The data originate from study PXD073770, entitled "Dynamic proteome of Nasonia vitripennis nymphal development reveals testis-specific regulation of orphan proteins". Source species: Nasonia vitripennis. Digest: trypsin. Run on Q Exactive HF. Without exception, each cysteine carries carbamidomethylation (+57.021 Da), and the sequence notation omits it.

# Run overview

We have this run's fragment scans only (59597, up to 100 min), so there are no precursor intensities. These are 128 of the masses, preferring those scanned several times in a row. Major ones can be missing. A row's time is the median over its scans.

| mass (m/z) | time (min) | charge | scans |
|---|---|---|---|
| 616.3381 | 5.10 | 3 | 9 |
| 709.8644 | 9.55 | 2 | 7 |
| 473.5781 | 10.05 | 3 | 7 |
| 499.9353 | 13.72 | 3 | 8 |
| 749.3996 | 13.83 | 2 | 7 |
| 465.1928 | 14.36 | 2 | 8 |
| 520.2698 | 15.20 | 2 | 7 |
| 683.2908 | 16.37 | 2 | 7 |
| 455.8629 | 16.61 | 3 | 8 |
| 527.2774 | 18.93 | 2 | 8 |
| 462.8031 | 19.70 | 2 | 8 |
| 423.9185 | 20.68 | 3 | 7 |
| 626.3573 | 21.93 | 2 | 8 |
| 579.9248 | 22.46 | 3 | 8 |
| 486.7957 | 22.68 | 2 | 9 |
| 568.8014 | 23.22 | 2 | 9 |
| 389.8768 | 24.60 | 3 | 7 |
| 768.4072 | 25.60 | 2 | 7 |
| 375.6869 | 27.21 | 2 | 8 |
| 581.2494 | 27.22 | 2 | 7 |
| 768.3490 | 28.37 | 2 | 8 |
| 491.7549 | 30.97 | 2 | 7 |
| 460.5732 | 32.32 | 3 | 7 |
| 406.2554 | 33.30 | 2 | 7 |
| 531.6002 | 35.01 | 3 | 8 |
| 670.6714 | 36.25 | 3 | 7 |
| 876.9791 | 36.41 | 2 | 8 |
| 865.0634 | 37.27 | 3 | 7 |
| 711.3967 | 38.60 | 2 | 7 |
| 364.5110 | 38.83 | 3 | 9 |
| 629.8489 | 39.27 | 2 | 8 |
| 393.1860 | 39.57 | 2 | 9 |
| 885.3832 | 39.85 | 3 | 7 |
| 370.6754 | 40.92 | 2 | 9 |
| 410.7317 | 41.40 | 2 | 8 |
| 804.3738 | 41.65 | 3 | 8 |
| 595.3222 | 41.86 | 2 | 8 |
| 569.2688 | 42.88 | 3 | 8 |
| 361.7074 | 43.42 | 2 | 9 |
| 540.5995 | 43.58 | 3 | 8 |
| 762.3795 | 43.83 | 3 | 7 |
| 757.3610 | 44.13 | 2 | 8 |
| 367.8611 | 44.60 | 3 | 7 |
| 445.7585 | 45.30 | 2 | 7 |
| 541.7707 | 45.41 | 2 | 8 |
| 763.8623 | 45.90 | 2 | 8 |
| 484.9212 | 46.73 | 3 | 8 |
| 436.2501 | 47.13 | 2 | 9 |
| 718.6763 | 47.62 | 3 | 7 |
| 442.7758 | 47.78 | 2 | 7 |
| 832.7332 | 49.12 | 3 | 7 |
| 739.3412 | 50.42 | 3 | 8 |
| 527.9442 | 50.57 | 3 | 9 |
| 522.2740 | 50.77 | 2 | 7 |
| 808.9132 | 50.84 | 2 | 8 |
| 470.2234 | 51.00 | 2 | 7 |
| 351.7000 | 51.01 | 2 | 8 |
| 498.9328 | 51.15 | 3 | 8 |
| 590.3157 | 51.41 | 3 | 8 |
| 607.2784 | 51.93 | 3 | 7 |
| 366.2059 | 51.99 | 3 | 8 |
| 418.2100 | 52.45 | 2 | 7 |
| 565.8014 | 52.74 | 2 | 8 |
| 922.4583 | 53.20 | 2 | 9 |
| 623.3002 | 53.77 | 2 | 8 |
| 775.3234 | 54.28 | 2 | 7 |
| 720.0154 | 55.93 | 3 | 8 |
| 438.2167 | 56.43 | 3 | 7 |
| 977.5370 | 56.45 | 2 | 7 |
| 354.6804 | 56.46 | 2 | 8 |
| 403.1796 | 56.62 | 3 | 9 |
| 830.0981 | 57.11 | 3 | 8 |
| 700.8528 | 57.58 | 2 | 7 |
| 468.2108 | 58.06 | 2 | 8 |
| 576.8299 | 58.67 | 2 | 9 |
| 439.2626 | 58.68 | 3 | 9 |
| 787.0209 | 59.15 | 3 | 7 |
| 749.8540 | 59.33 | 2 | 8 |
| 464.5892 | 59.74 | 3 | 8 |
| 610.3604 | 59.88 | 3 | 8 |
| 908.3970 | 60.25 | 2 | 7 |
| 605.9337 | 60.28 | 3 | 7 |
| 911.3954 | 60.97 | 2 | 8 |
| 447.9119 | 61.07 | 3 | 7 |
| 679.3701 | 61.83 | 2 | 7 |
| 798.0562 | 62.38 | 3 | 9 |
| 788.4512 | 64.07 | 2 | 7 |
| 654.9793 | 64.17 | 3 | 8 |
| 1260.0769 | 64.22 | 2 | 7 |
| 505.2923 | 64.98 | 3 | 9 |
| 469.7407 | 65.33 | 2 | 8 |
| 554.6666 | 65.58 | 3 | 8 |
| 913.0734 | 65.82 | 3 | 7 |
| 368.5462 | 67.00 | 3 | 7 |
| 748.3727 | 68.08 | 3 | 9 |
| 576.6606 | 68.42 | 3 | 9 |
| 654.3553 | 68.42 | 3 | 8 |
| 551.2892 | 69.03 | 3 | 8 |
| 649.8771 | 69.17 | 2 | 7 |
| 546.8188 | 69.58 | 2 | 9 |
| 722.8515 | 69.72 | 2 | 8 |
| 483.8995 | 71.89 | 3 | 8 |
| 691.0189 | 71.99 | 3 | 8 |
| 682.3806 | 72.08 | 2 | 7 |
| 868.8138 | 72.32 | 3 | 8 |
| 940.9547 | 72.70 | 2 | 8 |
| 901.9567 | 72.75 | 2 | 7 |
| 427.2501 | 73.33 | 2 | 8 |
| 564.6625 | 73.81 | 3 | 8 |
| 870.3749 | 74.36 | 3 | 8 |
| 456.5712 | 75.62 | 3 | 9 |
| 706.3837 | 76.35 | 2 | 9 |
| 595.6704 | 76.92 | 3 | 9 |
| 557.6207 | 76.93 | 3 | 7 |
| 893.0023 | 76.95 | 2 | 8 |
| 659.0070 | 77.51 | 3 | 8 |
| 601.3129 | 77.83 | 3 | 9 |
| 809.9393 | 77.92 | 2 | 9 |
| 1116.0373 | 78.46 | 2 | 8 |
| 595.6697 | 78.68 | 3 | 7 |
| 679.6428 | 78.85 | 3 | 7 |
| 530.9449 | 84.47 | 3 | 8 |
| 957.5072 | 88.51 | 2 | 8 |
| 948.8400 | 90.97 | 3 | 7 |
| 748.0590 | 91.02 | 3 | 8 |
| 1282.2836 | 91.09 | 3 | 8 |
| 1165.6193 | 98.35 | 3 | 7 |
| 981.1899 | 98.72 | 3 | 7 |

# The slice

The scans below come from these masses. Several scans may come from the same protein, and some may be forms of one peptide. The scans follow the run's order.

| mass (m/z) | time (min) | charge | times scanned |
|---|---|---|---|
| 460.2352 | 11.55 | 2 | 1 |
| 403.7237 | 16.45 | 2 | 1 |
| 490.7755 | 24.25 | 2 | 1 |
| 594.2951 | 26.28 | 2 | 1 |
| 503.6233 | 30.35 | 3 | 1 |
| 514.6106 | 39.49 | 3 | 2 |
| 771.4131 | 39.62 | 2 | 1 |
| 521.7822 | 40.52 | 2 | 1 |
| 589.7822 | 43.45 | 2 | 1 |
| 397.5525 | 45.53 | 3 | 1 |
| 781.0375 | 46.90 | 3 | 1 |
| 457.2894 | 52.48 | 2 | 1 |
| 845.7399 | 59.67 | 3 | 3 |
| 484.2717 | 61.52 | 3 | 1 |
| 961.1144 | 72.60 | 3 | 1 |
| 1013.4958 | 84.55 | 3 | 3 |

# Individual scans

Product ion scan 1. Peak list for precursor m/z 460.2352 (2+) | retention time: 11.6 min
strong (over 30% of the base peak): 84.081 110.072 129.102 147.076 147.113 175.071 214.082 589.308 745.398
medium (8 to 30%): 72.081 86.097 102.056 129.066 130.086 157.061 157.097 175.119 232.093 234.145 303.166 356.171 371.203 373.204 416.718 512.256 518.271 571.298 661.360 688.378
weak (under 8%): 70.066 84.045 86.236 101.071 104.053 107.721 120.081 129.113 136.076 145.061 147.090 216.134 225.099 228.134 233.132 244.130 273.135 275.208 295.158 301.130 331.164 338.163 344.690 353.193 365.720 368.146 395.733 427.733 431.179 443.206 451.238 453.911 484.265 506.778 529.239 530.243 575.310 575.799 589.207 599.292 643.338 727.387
Suggested sequence: SSGVAFHSK
Confidence in the match: confident
From: Fatty acid synthase (100121447, A0A7M7GC03)
Fragment annotation: 129.10 is y1-H2O, 589.31 is y5, 147.08 is a2, 110.07 is immonium H, 175.07 is b2, 214.08 is b3-H2O, 147.11 is y1, 745.40 is y7, 84.08 is immonium K-NH3, 72.08 is immonium V, 232.09 is b3, 371.20 is y3, 518.27 is y4, 234.15 is y2, 303.17 is a4, 130.09 is y1-NH3, 373.20 is y7++, 157.06 is b2-H2O, 416.72 is y8++, 356.17 is int. AFH, 571.30 is y5-H2O, 157.10 is int. GV, 688.38 is y6, 225.10 is int. HS, 353.19 is y3-H2O, 295.16 is y5++, 331.16 is b4, 344.69 is y6++, 244.13 is int. SGV, 120.08 is immonium F, 228.13 is int. GVA, 727.39 is y7-H2O, 443.21 is int. AFHS, 216.13 is y2-H2O, 145.06 is int. SG

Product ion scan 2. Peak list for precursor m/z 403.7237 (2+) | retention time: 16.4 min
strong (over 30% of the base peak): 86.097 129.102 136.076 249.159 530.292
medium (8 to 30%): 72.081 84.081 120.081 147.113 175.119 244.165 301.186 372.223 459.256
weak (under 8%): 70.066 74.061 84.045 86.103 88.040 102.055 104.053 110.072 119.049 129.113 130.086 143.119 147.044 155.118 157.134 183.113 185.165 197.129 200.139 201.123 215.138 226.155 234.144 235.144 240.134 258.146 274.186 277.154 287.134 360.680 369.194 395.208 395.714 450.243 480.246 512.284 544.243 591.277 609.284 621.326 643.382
Suggested sequence: YIASAGPK
Confidence in the match: confident
From: Fatty acid synthase (100121447, A0A7M7GC03)
Fragment annotation: 136.08 is immonium Y, 530.29 is y6, 249.16 is a2, 86.10 is immonium L/I, 129.10 is y1-H2O, 84.08 is immonium K-NH3, 244.17 is y2, 301.19 is y3, 147.11 is y1, 372.22 is y4, 459.26 is y5, 277.15 is b2, 130.09 is y1-NH3, 643.38 is y7, 70.07 is immonium P, 226.16 is y2-H2O, 512.28 is y6-H2O, 287.13 is int. ASAG, 395.21 is parent-NH3++

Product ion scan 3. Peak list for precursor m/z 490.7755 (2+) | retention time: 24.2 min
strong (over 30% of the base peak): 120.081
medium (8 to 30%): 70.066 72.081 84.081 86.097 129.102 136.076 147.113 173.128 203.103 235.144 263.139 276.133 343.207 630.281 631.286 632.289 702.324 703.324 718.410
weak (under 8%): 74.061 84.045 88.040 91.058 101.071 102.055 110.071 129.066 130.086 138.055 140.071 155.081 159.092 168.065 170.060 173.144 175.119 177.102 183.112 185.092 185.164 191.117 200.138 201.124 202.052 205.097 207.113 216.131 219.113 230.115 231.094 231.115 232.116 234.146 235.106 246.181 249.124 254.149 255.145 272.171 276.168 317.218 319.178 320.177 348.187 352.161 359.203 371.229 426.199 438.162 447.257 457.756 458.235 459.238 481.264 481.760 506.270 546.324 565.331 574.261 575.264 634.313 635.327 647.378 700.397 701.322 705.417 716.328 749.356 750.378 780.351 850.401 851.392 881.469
Suggested sequence: VYATVVNSK
Confidence in the match: confident
From: Fatty acid synthase (100121447, A0A7M7GC03)
Fragment annotation: 136.08 is immonium Y, 235.14 is a2, 129.10 is y1-H2O, 72.08 is immonium V, 718.41 is y7, 84.08 is immonium K-NH3, 147.11 is y1, 263.14 is b2, 348.19 is y3, 130.09 is y1-NH3, 647.38 is y6, 447.26 is y4, 74.06 is immonium T, 546.32 is y5, 881.47 is y8, 234.15 is y2, 700.40 is y7-H2O, 216.13 is y2-H2O, 371.23 is int. ATVV

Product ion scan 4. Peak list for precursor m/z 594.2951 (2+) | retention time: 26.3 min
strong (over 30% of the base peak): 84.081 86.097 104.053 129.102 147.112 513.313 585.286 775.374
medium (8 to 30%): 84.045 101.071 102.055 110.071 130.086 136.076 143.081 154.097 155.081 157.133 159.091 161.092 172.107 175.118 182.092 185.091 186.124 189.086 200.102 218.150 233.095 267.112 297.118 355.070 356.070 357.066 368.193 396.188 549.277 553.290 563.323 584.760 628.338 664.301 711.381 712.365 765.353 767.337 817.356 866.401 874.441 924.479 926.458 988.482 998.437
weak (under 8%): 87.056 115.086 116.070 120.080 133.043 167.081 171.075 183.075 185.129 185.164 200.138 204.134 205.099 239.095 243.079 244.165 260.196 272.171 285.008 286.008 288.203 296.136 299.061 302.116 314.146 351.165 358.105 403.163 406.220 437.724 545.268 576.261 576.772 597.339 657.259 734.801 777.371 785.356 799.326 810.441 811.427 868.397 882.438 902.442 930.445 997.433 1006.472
Suggested sequence: QANVM(+15.99)DPQLR
Confidence in the match: confident
From: Fatty acid synthase (100121447, A0A7M7GC03)
Fragment annotation: 513.31 is y4, 585.29 is parent-H2O++, 86.10 is immonium L/I, 775.37 is y6, 104.05 is immonium M, 175.12 is y1, 297.12 is b3-NH3, 628.34 is y5, 200.10 is b2, 988.48 is y8, 172.11 is a2, 101.07 is a1, 182.09 is b2-H2O, 396.19 is b4-NH3, 711.38 is y6-CH4SO, 84.05 is immonium Q-NH3, 874.44 is y7, 183.08 is b2-NH3, 87.06 is immonium N, 314.15 is b3, 288.20 is y2, 657.26 is b6-H2O, 810.44 is y7-CH4SO, 296.14 is b3-H2O, 437.72 is y7++

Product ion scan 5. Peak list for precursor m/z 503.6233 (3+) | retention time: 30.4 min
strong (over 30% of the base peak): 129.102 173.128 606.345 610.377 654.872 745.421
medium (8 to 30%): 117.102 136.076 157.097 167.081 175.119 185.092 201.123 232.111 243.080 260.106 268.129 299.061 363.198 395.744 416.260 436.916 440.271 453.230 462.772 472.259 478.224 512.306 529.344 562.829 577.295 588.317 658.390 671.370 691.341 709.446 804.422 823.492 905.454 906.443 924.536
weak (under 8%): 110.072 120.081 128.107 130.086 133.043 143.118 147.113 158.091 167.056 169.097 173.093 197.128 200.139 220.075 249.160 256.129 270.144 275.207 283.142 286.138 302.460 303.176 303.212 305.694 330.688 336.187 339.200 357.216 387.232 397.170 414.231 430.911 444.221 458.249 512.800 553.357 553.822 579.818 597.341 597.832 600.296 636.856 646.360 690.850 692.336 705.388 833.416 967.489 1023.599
Suggested sequence: SLPSTVTNVGLHKR
Confidence in the match: confident
From: Fatty acid synthase (100121447, A0A7M7GC03)
Fragment annotation: 173.13 is a2, 606.35 is y11++, 654.87 is y12++, 610.38 is y5, 436.92 is y12+++, 175.12 is y1, 562.83 is y10++, 924.54 is y8, 201.12 is b2, 462.77 is y8++, 823.49 is y7, 440.27 is y3, 268.13 is int. PST-H2O, 709.45 is y6, 512.31 is y9++, 286.14 is int. PST, 553.36 is y4, 597.83 is y11-NH3++, 646.36 is y12-NH3++, 303.21 is y2, 597.34 is y11-H2O++, 305.69 is y5++, 110.07 is immonium H, 600.30 is int. PSTVTN, 553.82 is y10-H2O++, 1023.60 is y9, 158.09 is y1-NH3
Likely interfering peptide: VCSELIQR, 2+, precursor 502.76. Ions: 260.11 is b2, 303.18 is y2, 416.26 is y3, 529.34 is y4, 658.39 is y5, 745.42 is y6, 905.45 is y7

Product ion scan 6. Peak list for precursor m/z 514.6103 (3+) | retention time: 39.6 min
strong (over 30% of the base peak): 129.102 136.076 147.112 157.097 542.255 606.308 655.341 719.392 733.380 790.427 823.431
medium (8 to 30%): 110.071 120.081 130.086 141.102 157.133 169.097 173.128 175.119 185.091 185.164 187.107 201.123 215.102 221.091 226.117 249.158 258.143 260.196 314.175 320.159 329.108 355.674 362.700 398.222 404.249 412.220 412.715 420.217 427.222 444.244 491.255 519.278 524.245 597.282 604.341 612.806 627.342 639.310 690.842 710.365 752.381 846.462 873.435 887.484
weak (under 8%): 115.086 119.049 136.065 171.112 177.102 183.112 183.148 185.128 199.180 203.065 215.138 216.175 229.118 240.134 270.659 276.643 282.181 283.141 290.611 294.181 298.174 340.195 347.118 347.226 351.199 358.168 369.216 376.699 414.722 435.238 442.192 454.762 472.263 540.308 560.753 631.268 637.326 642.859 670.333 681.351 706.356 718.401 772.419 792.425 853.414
Suggested sequence: SPNKDIPALSDGSIK
Confidence in the match: confident
From: Fatty acid synthase (100121447, A0A7M7GC03)
Fragment annotation: 606.31 is y6, 129.10 is y1-H2O, 719.39 is y7, 655.34 is b6, 790.43 is y8, 147.11 is y1, 823.43 is b8, 542.26 is b5, 157.10 is a2, 169.10 is int. PA, 404.25 is y4, 444.24 is y9++, 887.48 is y9, 130.09 is y1-NH3, 141.10 is int. PA-CO, 519.28 is y5, 412.22 is b8++, 185.09 is b2, 201.12 is int. LS, 260.20 is y2, 627.34 is a6, 157.13 is int. AL-CO, 173.13 is int. LS-CO, 524.25 is b5-H2O, 258.14 is int. GSI, 637.33 is b6-H2O, 376.70 is b7++, 282.18 is int. IPA, 347.23 is y3, 240.13 is int. GSI-H2O, 229.12 is int. DI, 347.12 is int. SDGS, 772.42 is y8-H2O, 340.20 is int. PNK, 203.07 is int. SD, 183.11 is int. LS-H2O, 435.24 is y9-H2O++, 185.13 is int. AL

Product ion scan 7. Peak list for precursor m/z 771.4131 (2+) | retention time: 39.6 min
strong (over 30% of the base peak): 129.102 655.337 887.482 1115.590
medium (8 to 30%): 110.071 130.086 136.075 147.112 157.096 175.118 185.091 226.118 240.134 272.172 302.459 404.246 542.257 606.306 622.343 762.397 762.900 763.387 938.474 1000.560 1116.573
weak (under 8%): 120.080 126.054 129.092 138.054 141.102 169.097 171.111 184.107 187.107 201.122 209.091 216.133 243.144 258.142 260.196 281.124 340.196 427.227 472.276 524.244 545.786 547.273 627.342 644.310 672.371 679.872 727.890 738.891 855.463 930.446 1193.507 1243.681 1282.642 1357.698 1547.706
The same neutral mass as scan 6, in a different charge state and at about the same time. Shared peaks include scan 6's b2, b5, b6, y1, y2, y4, y6 and y9.
Suggested sequence: SPNKDIPALSDGSIK
Confidence in the match: confident
From: Fatty acid synthase (100121447, A0A7M7GC03)
Fragment annotation: 887.48 is y9, 129.10 is y1-H2O, 655.34 is b6, 1115.59 is y11, 542.26 is b5, 147.11 is y1, 240.13 is int. GSI-H2O, 762.90 is parent-NH3++, 1000.56 is y10, 404.25 is y4, 762.40 is parent-H2O++, 130.09 is y1-NH3, 157.10 is a2, 622.34 is y12++, 185.09 is b2, 606.31 is y6, 627.34 is a6, 427.23 is b4, 727.89 is y14++, 1243.68 is y12, 201.12 is int. LS, 243.14 is int. NK, 524.24 is b5-H2O, 260.20 is y2, 141.10 is int. PA-CO, 340.20 is int. PNK, 169.10 is int. PA, 258.14 is int. GSI, 281.12 is b3-H2O

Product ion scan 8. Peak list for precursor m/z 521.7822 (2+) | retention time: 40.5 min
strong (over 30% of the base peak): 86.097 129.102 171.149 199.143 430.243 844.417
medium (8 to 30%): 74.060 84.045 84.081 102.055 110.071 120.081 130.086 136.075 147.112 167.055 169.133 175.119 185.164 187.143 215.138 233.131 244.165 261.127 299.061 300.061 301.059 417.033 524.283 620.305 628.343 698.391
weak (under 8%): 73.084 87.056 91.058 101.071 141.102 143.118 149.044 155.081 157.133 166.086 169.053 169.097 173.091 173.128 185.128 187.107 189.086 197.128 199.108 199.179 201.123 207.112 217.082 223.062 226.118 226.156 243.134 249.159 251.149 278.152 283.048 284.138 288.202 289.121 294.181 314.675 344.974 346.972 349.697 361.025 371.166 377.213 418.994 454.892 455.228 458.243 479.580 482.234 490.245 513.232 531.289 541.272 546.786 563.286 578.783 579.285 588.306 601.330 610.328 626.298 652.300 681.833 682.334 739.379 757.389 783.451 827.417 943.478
Suggested sequence: VVSEPTPWK
Confidence in the match: confident
From: Fatty acid synthase (100121447, A0A7M7GC03)
Fragment annotation: 171.15 is a2, 844.42 is y7, 129.10 is y1-H2O, 199.14 is b2, 430.24 is y3, 628.34 is y5, 84.08 is immonium K-NH3, 147.11 is y1, 74.06 is immonium T, 84.05 is immonium E-H2O, 102.06 is immonium E, 130.09 is y1-NH3, 610.33 is y5-H2O, 531.29 is y4, 943.48 is y8, 739.38 is y6-H2O, 314.68 is y5++, 757.39 is y6

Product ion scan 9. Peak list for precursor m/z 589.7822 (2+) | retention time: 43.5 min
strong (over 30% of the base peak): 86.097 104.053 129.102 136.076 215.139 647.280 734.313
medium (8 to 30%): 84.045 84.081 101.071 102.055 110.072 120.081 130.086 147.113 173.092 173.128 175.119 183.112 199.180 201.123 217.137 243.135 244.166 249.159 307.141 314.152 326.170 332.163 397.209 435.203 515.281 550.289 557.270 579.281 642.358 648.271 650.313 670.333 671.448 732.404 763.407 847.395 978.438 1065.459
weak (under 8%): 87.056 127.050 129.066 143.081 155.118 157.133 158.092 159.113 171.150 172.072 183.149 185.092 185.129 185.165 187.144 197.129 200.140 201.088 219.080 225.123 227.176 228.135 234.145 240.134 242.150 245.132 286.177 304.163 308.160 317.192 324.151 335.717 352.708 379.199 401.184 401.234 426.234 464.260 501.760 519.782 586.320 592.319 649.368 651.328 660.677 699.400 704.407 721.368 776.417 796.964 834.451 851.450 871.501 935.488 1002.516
Suggested sequence: LSMLSPDGACK
Confidence in the match: confident
From: Fatty acid synthase (100121447, A0A7M7GC03)
Fragment annotation: 86.10 is immonium L/I, 129.10 is y1-H2O, 104.05 is immonium M, 734.31 is y7, 647.28 is y6, 84.08 is immonium K-NH3, 314.15 is b3-H2O, 201.12 is b2, 147.11 is y1, 847.40 is y8, 435.20 is y4, 173.13 is a2, 332.16 is b3, 130.09 is y1-NH3, 978.44 is y9, 307.14 is y2, 183.11 is b2-H2O, 1065.46 is y10

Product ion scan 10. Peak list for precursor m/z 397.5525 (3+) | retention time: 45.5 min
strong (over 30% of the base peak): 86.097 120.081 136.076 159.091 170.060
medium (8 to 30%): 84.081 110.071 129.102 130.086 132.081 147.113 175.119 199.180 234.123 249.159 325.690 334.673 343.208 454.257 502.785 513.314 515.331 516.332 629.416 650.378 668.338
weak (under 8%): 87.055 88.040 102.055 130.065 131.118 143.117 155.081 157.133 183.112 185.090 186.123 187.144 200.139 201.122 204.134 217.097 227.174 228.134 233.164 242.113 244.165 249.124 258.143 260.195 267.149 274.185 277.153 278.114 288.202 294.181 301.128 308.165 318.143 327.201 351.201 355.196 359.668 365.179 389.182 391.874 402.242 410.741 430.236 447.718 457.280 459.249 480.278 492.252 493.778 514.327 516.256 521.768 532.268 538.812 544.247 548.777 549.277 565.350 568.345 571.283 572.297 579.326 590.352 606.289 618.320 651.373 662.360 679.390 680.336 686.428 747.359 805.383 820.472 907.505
Suggested sequence: WPSGIHGLPAR
Confidence in the match: confident
From: Fatty acid synthase (100121447, A0A7M7GC03)
Fragment annotation: 86.10 is immonium L/I, 159.09 is immonium W, 502.79 is y10++, 513.31 is y5, 110.07 is immonium H, 650.38 is y6, 175.12 is y1, 325.69 is y6++, 343.21 is y3, 454.26 is y9++, 242.11 is int. PSG, 493.78 is y10-H2O++, 410.74 is y8++, 355.20 is int. PSGI, 907.51 is y9, 391.87 is parent-NH3+++, 492.25 is int. PSGIH, 549.28 is int. PSGIHG, 258.14 is int. SGI, 820.47 is y8

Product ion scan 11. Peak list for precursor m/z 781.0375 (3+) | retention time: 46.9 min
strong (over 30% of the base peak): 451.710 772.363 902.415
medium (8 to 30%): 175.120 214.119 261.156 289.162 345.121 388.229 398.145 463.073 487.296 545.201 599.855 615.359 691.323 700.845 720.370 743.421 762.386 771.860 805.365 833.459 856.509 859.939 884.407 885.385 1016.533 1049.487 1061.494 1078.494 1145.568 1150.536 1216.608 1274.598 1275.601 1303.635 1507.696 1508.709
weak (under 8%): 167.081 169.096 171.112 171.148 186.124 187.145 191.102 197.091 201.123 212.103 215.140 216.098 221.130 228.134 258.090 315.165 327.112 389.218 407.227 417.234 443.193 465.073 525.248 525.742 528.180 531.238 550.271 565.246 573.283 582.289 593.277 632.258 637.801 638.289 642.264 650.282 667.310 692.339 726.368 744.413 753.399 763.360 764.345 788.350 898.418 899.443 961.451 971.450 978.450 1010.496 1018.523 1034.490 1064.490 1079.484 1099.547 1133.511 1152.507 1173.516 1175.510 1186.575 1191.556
Suggested sequence: VNTDGYKDQGITFPNGNMQNK
Confidence in the match: confident
From: Fatty acid synthase (100121447, A0A7M7GC03)
Fragment annotation: 902.42 is y8, 451.71 is y8++, 214.12 is b2, 1303.64 is y12-NH3, 1049.49 is y9, 1150.54 is y10, 805.37 is y7, 691.32 is y6, 885.39 is y8-NH3, 1078.49 is b10, 261.16 is y2, 1275.60 is b12-NH3, 1274.60 is b12-H2O, 1064.49 is y19++, 197.09 is b2-NH3, 315.17 is b3, 650.28 is b6, 638.29 is b12-NH3++, 642.26 is int. PNGNMQ, 525.25 is y9++, 1133.51 is y10-NH3, 637.80 is b12-H2O++, 389.22 is y3, 443.19 is y8-NH3++, 1191.56 is b11, 531.24 is b10-NH3++, 186.12 is a2, 788.35 is y7-NH3, 632.26 is b6-H2O

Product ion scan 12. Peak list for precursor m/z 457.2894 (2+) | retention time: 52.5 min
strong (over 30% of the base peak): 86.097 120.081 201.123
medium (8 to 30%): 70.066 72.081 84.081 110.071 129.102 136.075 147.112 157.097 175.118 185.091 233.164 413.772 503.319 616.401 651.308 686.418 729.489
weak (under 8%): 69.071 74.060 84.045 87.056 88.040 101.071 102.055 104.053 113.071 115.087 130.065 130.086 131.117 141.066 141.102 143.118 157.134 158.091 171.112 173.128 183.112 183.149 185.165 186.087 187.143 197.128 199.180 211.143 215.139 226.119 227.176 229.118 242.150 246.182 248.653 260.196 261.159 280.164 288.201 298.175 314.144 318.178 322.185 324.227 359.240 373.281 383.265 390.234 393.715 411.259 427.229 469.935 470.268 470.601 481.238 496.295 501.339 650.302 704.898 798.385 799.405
Suggested sequence: SPLLLGSVK
Confidence in the match: confident
From: Fatty acid synthase (100121447, A0A7M7GC03)
Fragment annotation: 86.10 is immonium L/I, 70.07 is immonium P, 157.10 is a2, 147.11 is y1, 72.08 is immonium V, 129.10 is y1-H2O, 503.32 is y5, 616.40 is y6, 185.09 is b2, 413.77 is y8++, 84.08 is immonium K-NH3, 729.49 is y7, 298.18 is b3, 199.18 is int. LL-CO, 390.23 is y4, 211.14 is int. PL, 183.15 is int. PL-CO, 130.09 is y1-NH3, 227.18 is int. LL, 246.18 is y2, 171.11 is int. LG, 143.12 is int. LG-CO, 411.26 is b4, 280.16 is b3-H2O, 324.23 is int. PLL, 383.27 is a4

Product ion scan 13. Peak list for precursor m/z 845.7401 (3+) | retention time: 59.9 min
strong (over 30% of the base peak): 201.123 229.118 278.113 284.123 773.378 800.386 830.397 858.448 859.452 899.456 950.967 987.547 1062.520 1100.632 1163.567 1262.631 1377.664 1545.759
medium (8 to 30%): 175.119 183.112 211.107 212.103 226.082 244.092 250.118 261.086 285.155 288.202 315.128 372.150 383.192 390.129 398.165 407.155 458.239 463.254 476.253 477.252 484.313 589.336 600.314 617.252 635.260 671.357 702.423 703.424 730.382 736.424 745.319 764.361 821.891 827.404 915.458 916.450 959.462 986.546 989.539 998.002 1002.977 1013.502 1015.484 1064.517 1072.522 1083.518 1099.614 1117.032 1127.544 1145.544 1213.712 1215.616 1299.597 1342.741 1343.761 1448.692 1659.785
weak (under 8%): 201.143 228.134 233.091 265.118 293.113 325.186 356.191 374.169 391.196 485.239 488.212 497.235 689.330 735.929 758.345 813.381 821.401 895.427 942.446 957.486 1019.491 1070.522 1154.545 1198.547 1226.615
Suggested sequence: EVYNEAGINPADVTYVEAHGTGTK
Confidence in the match: confident
From: Fatty acid synthase (100121447, A0A7M7GC03)
Fragment annotation: 1163.57 is y11, 773.38 is y15++, 1545.76 is y15, 201.12 is a2, 1062.52 is y10, 278.11 is int. YN, 899.46 is y9, 830.40 is y16++, 800.39 is y8, 229.12 is b2, 1377.66 is y13, 1262.63 is y12, 950.97 is y19++, 284.12 is int. PAD, 617.25 is b5-H2O, 915.46 is y18++, 671.36 is y7, 244.09 is int. NE, 407.16 is int. YNE, 463.25 is y5, 600.31 is y6, 1659.79 is y16, 398.17 is int. NPAD, 315.13 is int. NEA, 250.12 is int. YN-CO, 285.16 is int. GIN, 211.11 is b2-H2O, 383.19 is int. PADV, 226.08 is int. NE-H2O, 635.26 is b5, 821.89 is y16-NH3++, 1145.54 is y11-H2O, 212.10 is int. NP, 1448.69 is y14, 1015.48 is y20++, 372.15 is int. NEAG, 745.32 is b7-H2O, 764.36 is y15-H2O++, 1072.52 is y21++, 356.19 is int. AGIN, 821.40 is y16-H2O++, 325.19 is int. INP, 374.17 is b3-H2O, 689.33 is y13++, 228.13 is int. IN, 265.12 is int. TY, 488.21 is b4-H2O, 942.45 is y19-NH3++

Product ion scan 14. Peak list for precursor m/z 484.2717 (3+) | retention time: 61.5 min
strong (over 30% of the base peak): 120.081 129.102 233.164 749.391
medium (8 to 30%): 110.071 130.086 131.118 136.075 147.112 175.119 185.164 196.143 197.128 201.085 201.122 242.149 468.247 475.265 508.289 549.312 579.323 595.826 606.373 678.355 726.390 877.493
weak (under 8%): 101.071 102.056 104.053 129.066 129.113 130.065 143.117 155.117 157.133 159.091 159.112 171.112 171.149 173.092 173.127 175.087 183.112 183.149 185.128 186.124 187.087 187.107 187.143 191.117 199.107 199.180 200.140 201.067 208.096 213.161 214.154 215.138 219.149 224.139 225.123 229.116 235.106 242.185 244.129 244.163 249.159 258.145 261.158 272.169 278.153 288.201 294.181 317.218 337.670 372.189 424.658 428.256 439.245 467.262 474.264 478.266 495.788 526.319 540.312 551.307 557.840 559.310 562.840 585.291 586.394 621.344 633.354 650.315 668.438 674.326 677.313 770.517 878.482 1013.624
Suggested sequence: FIAELKAEGVFAR
Confidence in the match: confident
From: Fatty acid synthase (100121447, A0A7M7GC03)
Fragment annotation: 120.08 is immonium F, 233.16 is a2, 749.39 is y7, 175.12 is y1, 595.83 is y11++, 549.31 is y5, 475.27 is y4-NH3, 877.49 is y8, 678.36 is y6, 495.79 is y9++, 439.25 is y8++, 261.16 is b2, 102.06 is immonium E, 129.11 is immonium R, 551.31 is y10-H2O++, 478.27 is parent-H2O+++

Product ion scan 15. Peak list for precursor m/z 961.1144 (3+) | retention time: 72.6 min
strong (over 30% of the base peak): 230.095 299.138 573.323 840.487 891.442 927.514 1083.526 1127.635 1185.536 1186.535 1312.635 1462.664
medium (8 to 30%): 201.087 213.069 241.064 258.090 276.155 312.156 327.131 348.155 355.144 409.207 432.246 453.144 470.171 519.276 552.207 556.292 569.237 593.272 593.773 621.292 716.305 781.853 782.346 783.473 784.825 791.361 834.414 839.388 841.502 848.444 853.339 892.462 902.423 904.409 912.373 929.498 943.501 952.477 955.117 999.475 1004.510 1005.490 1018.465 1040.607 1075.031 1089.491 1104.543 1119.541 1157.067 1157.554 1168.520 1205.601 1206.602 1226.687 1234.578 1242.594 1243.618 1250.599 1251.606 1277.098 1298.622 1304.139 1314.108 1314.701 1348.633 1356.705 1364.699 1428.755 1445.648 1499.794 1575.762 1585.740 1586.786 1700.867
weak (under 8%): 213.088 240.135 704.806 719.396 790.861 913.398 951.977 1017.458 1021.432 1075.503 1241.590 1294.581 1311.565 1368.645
Suggested sequence: CPPDVFPACHNSADSVSISGPLPSLEK
Confidence in the match: probable
From: Fatty acid synthase (100121447, A0A7M7GC03)
Fragment annotation: 927.51 is y9, 1127.64 is y11, 573.32 is y5, 1312.64 is y25++, 840.49 is y8, 1083.53 is y21++, 230.10 is a2, 1040.61 is y10, 783.47 is y7, 1157.07 is y22++, 716.31 is b6, 569.24 is b5, 276.16 is y2, 912.37 is b17-H2O++, 258.09 is b2, 1428.76 is y14, 470.17 is b4, 955.12 is parent-H2O+++, 784.83 is b14++, 1206.60 is y23++, 312.16 is int. PDV, 1700.87 is y17, 556.29 is y5-NH3, 1304.14 is y25-NH3++, 1226.69 is y12, 1075.03 is y21-NH3++, 355.14 is b3, 1499.79 is y15, 999.48 is y19++, 409.21 is int. PPDV, 1294.58 is b25-H2O++, 1021.43 is b19++

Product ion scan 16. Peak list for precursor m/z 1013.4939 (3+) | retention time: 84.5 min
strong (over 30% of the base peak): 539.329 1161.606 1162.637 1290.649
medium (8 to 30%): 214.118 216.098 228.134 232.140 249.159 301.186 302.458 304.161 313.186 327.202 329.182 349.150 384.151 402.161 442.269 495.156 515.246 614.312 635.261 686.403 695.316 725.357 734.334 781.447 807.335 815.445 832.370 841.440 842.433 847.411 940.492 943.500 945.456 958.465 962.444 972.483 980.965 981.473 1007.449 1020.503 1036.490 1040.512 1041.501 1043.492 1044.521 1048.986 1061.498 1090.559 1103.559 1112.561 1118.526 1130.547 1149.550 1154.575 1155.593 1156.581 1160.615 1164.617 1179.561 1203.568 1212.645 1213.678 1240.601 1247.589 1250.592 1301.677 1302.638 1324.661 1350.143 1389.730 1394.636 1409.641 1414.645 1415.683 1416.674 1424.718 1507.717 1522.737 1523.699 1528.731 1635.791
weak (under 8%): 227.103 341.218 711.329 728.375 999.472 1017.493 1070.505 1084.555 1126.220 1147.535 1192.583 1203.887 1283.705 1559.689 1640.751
Suggested sequence: LPESSNIEEFKQ(+0.98)QLFEGVDLVTDDER
Confidence in the match: likely
Next best: LPESSNIEEFKQQ(+0.98)LFEGVDLVTDDER, unlikely; LPESSNIEEFKQQLFEGVDLVTDDER via the M+1 peak, unlikely
From: Fatty acid synthase (100121447, A0A7M7GC03)
Fragment annotation for the leading candidate: 1118.53 is y10, 402.16 is y3-NH3, 1394.64 is y12, 962.44 is y8, 1247.59 is y11, 981.47 is b17-NH3++ isotope, 304.16 is y2, 847.41 is y7, 1020.50 is y17++, 1414.65 is y24++, 980.97 is b17-NH3++, 734.33 is y6, 635.26 is y5, 1635.79 is y14, 1043.49 is y9-H2O, 1061.50 is y9, 1507.72 is y13, 1149.55 is y19++, 1350.14 is y23++, 999.47 is b9

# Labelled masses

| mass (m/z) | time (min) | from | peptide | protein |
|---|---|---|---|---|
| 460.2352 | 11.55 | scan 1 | SSGVAFHSK | Fatty acid synthase (A0A7M7GC03) |
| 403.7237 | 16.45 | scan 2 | YIASAGPK | Fatty acid synthase (A0A7M7GC03) |
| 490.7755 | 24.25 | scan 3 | VYATVVNSK | Fatty acid synthase (A0A7M7GC03) |
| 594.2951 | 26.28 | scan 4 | QANVM(+15.99)DPQLR | Fatty acid synthase (A0A7M7GC03) |
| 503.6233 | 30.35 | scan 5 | SLPSTVTNVGLHKR | Fatty acid synthase (A0A7M7GC03) |
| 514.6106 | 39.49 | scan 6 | SPNKDIPALSDGSIK | Fatty acid synthase (A0A7M7GC03) |
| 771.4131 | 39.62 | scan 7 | SPNKDIPALSDGSIK | Fatty acid synthase (A0A7M7GC03) |
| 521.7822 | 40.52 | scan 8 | VVSEPTPWK | Fatty acid synthase (A0A7M7GC03) |
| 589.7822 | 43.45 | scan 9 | LSMLSPDGACK | Fatty acid synthase (A0A7M7GC03) |
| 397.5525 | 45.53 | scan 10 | WPSGIHGLPAR | Fatty acid synthase (A0A7M7GC03) |
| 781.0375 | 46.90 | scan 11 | VNTDGYKDQGITFPNGNMQNK | Fatty acid synthase (A0A7M7GC03) |
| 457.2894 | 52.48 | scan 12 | SPLLLGSVK | Fatty acid synthase (A0A7M7GC03) |
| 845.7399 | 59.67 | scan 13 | EVYNEAGINPADVTYVEAHGTGTK | Fatty acid synthase (A0A7M7GC03) |
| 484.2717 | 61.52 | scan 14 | FIAELKAEGVFAR | Fatty acid synthase (A0A7M7GC03) |
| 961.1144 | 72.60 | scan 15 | CPPDVFPACHNSADSVSISGPLPSLEK | Fatty acid synthase (A0A7M7GC03) |
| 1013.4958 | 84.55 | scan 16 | LPESSNIEEFKQ(+0.98)QLFEGVDLVTDDER (modification uncertain) | Fatty acid synthase (A0A7M7GC03) |

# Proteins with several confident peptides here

- Scans 1, 2, 3, 4, 5, 6, 7, 8, 9, 10, 11, 12, 13, 14, 15 and 16: 15 peptides of Fatty acid synthase (100121447, A0A7M7GC03). These scans cover residues 39-64, 66-76, 97-106, 229-239, 268-297, 301-324, 344-352, 387-410, 659-698, 702-718 and 799-812 of its 2398 residues.